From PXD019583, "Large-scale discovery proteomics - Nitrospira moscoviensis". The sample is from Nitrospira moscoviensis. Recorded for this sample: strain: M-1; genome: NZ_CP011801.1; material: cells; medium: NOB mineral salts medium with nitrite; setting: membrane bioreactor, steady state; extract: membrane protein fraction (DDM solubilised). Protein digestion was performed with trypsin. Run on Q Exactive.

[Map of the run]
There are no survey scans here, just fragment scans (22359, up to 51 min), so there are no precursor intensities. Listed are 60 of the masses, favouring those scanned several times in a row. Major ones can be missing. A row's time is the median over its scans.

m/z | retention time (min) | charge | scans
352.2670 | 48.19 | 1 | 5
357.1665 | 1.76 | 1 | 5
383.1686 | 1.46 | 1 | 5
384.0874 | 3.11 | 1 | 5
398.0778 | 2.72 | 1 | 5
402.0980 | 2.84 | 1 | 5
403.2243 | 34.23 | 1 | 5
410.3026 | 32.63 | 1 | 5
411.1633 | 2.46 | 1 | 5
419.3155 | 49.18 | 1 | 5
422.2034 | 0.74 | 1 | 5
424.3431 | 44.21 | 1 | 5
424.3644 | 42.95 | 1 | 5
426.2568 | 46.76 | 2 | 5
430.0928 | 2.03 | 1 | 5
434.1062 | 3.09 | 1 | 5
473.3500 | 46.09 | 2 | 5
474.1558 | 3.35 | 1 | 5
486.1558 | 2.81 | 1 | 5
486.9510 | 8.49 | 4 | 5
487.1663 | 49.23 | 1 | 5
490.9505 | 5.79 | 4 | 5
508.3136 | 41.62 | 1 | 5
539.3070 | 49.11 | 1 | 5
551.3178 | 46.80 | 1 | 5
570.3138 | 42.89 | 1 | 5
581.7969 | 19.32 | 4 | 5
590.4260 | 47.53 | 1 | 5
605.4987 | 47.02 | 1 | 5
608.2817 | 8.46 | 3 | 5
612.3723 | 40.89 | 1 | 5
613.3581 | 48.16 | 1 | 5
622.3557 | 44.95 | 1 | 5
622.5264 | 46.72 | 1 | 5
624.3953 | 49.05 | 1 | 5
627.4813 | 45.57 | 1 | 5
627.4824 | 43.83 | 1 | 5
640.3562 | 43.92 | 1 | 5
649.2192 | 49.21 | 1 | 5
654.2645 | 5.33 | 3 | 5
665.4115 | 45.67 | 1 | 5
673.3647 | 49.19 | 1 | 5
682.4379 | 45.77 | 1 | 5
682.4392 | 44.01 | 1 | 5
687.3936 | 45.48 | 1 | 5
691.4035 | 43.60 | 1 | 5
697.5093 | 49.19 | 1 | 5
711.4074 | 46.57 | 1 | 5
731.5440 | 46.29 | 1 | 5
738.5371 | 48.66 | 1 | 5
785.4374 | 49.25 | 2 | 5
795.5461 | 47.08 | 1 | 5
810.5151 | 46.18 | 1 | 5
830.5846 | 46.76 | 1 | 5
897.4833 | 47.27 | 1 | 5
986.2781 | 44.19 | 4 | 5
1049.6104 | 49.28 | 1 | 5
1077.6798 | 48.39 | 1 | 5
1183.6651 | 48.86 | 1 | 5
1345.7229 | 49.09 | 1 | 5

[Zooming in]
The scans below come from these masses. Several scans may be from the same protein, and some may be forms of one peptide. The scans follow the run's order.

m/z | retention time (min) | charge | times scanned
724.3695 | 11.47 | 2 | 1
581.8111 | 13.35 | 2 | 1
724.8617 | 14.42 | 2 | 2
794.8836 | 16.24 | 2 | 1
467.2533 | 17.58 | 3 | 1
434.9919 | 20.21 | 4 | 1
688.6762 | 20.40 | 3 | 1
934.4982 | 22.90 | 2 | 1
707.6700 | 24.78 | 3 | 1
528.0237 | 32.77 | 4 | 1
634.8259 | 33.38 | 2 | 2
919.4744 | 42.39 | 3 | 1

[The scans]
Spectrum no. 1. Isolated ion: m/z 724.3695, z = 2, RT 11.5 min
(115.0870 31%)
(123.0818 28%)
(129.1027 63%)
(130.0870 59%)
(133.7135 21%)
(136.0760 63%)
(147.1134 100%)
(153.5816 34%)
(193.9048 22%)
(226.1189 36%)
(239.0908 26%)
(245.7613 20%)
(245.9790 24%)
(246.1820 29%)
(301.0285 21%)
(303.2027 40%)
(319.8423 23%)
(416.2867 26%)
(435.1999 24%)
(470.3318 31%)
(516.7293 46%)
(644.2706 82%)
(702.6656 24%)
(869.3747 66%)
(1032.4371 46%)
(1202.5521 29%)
Assignments:
147.11: y1
644.27: b6
869.37: b8
129.10: y1-H2O
136.08: imm Y
130.09: y1-NH3
516.73: b9 2+
1032.44: b9
303.20: y3
226.12: int. PQ
246.18: y2
1202.55: b11
416.29: y4
435.20: b8 2+
Possible peptides: {"NGRDSNPQYLGVK": "99%"}

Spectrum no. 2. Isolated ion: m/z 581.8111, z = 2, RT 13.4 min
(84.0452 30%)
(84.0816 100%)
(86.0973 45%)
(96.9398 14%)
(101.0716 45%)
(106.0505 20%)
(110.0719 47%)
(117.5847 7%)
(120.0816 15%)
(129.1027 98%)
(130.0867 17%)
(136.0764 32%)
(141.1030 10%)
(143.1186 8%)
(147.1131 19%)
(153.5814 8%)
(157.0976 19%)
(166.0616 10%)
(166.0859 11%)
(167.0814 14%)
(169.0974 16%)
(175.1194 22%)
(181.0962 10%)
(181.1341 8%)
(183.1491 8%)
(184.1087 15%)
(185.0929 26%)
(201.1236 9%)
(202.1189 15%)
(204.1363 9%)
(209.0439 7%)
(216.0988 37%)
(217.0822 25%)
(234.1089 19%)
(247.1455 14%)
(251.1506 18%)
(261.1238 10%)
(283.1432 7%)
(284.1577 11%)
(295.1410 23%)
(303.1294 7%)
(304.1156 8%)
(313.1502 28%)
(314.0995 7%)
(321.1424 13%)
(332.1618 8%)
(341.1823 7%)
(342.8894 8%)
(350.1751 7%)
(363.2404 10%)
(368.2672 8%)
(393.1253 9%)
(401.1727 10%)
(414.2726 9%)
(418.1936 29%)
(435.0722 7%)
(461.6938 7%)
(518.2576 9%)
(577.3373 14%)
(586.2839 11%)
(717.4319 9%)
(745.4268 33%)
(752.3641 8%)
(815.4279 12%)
Assignments:
84.08: imm K-NH3
101.07: imm Q
216.10: y2-H2O
745.43: b7
136.08: imm Y
84.05: imm Q-NH3
418.19: y4
313.15: int. PSQ
217.08: y2-NH3
295.14: int. PSQ-H2O
106.05: y1
234.11: y2
577.34: b5
321.14: y3
586.28: y6
401.17: y4-NH3
414.27: b4
717.43: a7
304.12: y3-NH3
332.16: int. YPA
350.18: int. SVY
303.13: y3-H2O
Possible peptides: {"KVSVYPAPSQS": "99%"}

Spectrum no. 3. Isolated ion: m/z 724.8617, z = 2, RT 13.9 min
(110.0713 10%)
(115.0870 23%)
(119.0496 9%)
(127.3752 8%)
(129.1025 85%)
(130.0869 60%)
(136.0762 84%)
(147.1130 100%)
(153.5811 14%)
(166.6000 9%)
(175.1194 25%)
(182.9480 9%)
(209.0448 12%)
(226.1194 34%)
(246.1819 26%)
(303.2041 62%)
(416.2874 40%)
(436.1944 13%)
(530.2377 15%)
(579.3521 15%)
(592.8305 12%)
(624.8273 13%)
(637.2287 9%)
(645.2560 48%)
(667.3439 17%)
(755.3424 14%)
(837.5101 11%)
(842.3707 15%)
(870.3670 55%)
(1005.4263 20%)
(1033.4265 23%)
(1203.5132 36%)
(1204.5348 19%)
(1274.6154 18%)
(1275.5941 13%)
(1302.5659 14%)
Compared with scan 1, this peptide measures about 0.98 Da heavier. The peaks in common include that scan's y1, y2, y3 and y4. Moved by the same mass: that scan's b6 to 645.26, b8 to 870.37, b9 to 1033.43.
Assignments:
147.11: y1
129.10: y1-H2O
136.08: imm Y
303.20: y3
130.09: y1-NH3
870.37: b8
645.26: b6
416.29: y4
226.12: int. PQ
246.18: y2
1033.43: b9
667.34: y12 2+
842.37: a8
579.35: y5
Possible peptides: {"N[Deamidated]GRDSNPQYLGVK": "90%", "NGRDSN[Deamidated]PQYLGVK": "5%"}

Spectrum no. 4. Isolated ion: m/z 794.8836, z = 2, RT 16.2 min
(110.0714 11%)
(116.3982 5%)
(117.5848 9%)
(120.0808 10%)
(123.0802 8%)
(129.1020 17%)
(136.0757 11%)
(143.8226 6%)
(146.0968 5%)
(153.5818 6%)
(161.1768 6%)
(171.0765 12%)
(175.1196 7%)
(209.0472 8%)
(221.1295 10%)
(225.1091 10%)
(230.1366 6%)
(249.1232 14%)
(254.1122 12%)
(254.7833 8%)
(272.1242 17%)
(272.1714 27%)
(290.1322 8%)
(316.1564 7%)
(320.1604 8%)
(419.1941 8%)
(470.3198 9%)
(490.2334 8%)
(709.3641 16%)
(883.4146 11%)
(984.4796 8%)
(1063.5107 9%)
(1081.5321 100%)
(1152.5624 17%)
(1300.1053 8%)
Assignments:
1081.53: y10
272.17: y2
272.12: b3-H2O
1152.56: y11
709.36: y6
249.12: int. TF
171.08: b2-H2O
883.41: y8
120.08: imm F
221.13: int. TF-CO
1063.51: y10-H2O
290.13: b3
320.16: int. TFA
490.23: b5-H2O
984.48: y9
419.19: b4-H2O
175.12: y1
Possible peptides: {"TSTFAPTSSPNPEPR": "99%"}

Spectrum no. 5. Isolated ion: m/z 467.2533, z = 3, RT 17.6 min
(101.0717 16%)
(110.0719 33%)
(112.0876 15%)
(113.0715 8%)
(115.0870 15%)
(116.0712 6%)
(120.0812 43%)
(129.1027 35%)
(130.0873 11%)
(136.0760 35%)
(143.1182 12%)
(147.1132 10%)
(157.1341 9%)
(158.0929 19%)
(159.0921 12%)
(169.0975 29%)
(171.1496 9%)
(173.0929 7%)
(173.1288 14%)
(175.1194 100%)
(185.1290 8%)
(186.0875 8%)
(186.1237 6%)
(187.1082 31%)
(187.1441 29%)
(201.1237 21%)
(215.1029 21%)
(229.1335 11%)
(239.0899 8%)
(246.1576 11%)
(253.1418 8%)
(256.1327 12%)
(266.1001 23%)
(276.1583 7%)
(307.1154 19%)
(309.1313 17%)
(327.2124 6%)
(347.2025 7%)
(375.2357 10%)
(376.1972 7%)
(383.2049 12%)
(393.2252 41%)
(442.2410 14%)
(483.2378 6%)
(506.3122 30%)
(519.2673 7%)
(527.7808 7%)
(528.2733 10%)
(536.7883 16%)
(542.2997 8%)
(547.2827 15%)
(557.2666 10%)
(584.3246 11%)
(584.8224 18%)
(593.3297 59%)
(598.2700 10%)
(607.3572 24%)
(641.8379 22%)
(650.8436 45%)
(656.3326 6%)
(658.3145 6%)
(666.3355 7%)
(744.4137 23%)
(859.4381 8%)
Assignments:
175.12: y1
593.33: y10 2+
650.84: y11 2+
120.08: imm F
393.23: y3
110.07: imm H
187.11: a2
506.31: y4
607.36: y5
744.41: y6
641.84: y11-H2O 2+
215.10: b2
158.09: y1-NH3
584.82: y10-NH3 2+
536.79: y9 2+
112.09: imm R-NH3
442.24: int. DLGR
584.32: y10-H2O 2+
229.13: y2-NH3
246.16: y2
528.27: y9-NH3 2+
859.44: y7
376.20: y3-NH3
527.78: y9-H2O 2+
327.21: int. LGR
656.33: b6
Possible peptides: {"VDLGRDHTLFAR": "99%"}

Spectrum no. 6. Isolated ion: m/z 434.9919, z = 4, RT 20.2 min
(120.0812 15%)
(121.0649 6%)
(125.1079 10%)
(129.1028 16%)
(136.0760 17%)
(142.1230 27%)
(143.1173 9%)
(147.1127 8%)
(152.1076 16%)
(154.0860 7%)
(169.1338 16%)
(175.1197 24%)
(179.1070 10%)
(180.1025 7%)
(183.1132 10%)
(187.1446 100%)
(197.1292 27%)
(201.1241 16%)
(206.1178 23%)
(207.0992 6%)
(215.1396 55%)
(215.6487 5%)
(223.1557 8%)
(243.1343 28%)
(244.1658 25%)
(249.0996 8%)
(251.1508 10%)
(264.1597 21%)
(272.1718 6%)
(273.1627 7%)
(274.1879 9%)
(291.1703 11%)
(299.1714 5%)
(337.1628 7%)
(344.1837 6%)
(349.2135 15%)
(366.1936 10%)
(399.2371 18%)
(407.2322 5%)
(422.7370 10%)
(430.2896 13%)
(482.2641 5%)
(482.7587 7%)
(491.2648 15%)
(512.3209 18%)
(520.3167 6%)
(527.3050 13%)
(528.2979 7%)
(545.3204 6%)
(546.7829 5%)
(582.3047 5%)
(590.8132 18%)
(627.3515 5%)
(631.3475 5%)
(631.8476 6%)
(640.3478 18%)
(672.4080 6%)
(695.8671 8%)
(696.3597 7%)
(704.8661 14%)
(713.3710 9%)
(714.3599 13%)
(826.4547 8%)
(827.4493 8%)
Assignments: none
Possible peptides: unknown

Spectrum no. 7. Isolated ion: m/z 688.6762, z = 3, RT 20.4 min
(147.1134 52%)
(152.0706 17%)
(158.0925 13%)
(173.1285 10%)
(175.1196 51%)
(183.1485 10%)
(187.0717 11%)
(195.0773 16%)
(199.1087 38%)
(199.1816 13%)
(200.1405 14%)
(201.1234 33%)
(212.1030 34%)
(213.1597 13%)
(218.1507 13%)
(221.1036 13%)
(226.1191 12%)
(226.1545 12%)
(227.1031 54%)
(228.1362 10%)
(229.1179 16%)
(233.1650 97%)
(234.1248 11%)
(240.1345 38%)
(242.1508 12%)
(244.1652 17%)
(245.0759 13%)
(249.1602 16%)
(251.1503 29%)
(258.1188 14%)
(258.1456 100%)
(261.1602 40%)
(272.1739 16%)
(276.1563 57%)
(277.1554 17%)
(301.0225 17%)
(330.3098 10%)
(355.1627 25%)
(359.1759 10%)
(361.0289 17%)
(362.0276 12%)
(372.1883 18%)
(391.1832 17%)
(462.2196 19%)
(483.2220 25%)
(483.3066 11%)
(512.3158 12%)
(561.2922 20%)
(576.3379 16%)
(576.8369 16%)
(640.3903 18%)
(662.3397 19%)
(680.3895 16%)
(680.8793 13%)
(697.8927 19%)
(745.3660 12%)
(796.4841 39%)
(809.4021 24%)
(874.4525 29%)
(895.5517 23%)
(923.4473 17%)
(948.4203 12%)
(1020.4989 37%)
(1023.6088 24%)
Assignments:
258.15: y2-H2O
233.17: a2
276.16: y2
147.11: y1
261.16: b2
1020.50: y9
809.40: y7
561.29: y5
662.34: y6
462.22: y4
923.45: y8
391.18: y3
Possible peptides: {"FILHM[Oxidation]EEKPNFTVADEK": "99%"}

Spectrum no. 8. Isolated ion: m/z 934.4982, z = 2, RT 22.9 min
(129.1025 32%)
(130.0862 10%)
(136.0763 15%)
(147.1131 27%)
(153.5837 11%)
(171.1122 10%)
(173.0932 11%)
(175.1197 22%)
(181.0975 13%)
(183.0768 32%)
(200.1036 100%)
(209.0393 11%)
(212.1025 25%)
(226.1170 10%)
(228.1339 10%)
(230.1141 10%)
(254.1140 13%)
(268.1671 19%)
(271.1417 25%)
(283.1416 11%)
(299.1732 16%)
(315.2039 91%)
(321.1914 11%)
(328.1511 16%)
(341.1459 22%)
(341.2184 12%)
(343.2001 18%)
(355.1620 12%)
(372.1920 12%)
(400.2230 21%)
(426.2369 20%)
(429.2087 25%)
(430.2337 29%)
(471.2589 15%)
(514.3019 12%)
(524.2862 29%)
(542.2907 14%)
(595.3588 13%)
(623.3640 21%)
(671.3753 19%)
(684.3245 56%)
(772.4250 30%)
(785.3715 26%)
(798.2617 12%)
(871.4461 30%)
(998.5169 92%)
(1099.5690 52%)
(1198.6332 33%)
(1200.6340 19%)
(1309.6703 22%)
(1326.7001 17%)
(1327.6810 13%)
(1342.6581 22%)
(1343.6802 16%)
Assignments:
200.10: b2
998.52: y9
315.20: y3
684.32: int. PETLQD
1099.57: y10
1198.63: y11
129.10: y1-H2O
183.08: b2-NH3
772.43: y7
524.29: b6-H2O
430.23: y4
147.11: y1
271.14: b3
212.10: int. ATG-H2O
429.21: b5
341.15: int. QDP
1309.67: y12-NH3
400.22: int. TGIQ
426.24: int. QVTP
671.38: y6
343.20: int. TLQ
1326.70: y12
299.17: int. GIQ
328.15: int. TPE
542.29: b6
254.11: b3-NH3
372.19: b4
355.16: b4-NH3
514.30: a6
341.22: int. IQV
173.09: int. AT
171.11: int. GI
228.13: int. QV
130.09: y1-NH3
230.11: int. ATG
Possible peptides: {"AQATGIQVTPETLQDPAK": "99%"}

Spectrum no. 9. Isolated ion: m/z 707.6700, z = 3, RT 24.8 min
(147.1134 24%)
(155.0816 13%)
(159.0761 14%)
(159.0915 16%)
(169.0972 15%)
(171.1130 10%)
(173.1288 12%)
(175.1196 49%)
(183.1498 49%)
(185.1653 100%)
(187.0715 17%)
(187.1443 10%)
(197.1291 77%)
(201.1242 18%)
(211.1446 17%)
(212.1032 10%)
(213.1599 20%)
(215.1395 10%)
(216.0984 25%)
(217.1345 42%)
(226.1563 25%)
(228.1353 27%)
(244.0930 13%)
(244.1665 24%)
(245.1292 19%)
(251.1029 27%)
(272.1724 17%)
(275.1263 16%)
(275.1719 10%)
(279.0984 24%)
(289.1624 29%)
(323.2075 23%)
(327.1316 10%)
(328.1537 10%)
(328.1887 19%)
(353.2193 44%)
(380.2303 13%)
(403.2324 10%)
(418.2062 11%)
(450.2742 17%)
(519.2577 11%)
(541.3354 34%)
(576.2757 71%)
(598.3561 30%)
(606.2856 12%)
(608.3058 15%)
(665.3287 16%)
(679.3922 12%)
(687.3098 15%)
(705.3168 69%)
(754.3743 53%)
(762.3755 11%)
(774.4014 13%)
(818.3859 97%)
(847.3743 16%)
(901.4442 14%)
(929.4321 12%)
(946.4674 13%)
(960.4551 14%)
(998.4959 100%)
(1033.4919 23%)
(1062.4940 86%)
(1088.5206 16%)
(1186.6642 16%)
Assignments:
576.28: y5
705.32: y6
175.12: y1
289.16: y2
1033.49: y9
187.07: b2
847.37: b7
1088.52: b9
687.31: y6-H2O
159.08: a2
960.46: b8
946.47: y8
929.43: y8-NH3
418.21: y3
519.26: y4
Possible peptides: {"ADQNFRDLQSQLEGTENR": "99%"}

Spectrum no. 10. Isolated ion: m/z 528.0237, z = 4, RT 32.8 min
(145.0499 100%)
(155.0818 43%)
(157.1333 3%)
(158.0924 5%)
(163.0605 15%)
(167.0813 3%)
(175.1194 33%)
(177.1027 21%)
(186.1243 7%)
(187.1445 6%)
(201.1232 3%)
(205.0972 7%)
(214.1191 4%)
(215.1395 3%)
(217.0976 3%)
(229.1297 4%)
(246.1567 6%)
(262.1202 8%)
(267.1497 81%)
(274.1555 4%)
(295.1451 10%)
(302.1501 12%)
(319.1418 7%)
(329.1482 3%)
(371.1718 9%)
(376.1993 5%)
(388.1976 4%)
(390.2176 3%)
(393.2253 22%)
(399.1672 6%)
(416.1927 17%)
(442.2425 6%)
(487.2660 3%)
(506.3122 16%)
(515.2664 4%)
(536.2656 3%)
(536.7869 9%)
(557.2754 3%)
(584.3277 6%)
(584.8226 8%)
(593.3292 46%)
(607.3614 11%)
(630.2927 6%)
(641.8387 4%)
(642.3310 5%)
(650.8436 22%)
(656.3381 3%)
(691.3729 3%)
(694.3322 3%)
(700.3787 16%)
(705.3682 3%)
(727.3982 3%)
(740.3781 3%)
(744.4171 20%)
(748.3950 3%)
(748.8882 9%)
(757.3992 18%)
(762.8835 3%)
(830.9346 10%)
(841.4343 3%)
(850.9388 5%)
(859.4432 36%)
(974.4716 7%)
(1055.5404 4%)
Compared with scan 5, the neutral mass is about 709.33 Da heavier. Recurring here: scan 5's y3, y4, y5, y6, y7, y9 2+, y10 2+ and y11 2+.
Assignments:
267.15: a2
593.33: y10 2+
155.08: int. PG
859.44: y7
175.12: y1
393.23: y3
650.84: y11 2+
177.10: int. GF-CO
744.42: y6
757.40: y13 2+
416.19: int. PGFN
506.31: y4
700.38: y12 2+
302.15: int. FPG
607.36: y5
830.93: y14 2+
295.15: b2
536.79: y9 2+
748.89: y13-NH3 2+
262.12: int. FN
205.10: int. GF
186.12: int. NV-CO
319.14: int. GFN
246.16: y2
442.24: int. DLGR
187.14: int. TL-CO
630.29: int. PGFNVD
584.33: y10-H2O 2+
642.33: y11-NH3 2+
850.94: y15-NH3 2+
376.20: y3-NH3
158.09: y1-NH3
515.27: int. PGFNV
214.12: int. NV
641.84: y11-H2O 2+
1055.54: y9-NH3
229.13: y2-NH3
748.40: y13-H2O 2+
329.15: int. NVD
691.37: y12-H2O 2+
215.14: int. TL
841.43: y7-H2O
Possible peptides: {"FFPGFNVDLGRDHTLFAR": "99%"}

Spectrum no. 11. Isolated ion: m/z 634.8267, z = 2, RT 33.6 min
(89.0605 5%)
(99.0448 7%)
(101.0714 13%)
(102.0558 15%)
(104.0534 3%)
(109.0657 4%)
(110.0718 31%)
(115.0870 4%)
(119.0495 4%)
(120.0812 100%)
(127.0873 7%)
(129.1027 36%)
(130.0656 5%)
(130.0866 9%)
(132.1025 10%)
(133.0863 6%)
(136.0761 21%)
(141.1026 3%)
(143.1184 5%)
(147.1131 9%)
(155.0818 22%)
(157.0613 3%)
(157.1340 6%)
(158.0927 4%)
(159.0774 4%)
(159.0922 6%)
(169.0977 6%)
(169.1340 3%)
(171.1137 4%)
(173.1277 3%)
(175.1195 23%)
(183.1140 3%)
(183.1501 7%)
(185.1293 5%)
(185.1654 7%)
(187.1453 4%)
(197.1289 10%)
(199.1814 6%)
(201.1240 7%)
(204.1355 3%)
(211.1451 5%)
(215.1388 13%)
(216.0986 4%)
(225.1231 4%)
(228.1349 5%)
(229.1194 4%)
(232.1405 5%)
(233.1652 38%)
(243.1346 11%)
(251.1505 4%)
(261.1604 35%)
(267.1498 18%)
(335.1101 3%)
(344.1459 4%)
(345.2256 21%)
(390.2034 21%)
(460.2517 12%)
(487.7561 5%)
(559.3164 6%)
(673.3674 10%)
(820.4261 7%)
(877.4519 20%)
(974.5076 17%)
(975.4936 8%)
Assignments:
120.08: imm F
175.12: y1
345.23: y3
877.45: y8
267.15: a2
974.51: y9
460.25: y4
673.37: y6
820.43: y7
559.32: y5
487.76: y9 2+
232.14: y2
158.09: y1-NH3
Possible peptides: {"FFPGFNVDLGR": "99%"}

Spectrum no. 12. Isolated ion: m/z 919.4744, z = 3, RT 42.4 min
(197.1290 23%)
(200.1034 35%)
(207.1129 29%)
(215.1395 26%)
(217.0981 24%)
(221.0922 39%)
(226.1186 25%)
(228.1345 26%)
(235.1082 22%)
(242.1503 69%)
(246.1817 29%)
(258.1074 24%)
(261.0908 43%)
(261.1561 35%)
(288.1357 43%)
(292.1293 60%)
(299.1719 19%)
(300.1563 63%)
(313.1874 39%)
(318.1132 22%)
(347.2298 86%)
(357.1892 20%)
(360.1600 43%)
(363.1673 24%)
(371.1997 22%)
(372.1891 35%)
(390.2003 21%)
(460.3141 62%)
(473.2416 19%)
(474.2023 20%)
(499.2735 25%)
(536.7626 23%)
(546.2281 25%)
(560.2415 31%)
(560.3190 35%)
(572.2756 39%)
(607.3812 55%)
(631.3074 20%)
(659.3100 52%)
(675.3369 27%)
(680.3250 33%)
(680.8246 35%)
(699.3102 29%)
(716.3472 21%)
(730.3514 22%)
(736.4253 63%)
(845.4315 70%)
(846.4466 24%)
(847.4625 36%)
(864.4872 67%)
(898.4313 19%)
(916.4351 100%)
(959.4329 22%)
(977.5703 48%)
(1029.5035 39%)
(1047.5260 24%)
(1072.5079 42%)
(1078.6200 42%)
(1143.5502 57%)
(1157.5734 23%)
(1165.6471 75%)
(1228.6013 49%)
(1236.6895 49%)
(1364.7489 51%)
Assignments: none
Possible peptides: none found

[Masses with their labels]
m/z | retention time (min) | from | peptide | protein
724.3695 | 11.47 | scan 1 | NGRDSNPQYLGVK | rpmA
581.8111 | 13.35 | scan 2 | KVSVYPAPSQS | rpmA
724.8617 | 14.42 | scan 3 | N[Deamidated]GRDSNPQYLGVK (site uncertain) | rpmA
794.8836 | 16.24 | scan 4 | TSTFAPTSSPNPEPR | cpsB
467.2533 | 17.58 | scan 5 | VDLGRDHTLFAR | rpmA
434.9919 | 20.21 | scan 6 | no label | -
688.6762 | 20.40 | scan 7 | FILHM[Oxidation]EEKPNFTVADEK | LemA family protein (A0A0K2GJ93)
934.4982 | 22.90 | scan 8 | AQATGIQVTPETLQDPAK | LemA family protein (A0A0K2GJ93)
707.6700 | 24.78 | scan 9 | ADQNFRDLQSQLEGTENR | LemA family protein (A0A0K2GJ93)
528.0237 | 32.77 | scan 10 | FFPGFNVDLGRDHTLFAR | rpmA
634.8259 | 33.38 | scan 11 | FFPGFNVDLGR | rpmA
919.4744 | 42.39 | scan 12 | no label | -

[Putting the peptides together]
- Scans 1, 2, 3, 5, 10 and 11: 5 peptides of Large ribosomal subunit protein bL27 (rpmA, A0A0K2G8Y6). These scans cover residues 12-24, 45-62 and 77-87 of its 87 residues.
- Scans 7, 8 and 9: 3 peptides of LemA family protein (NITMOv2_4640, A0A0K2GJ93). These scans cover residues 79-96, 126-143 and 173-189 of its 199 residues.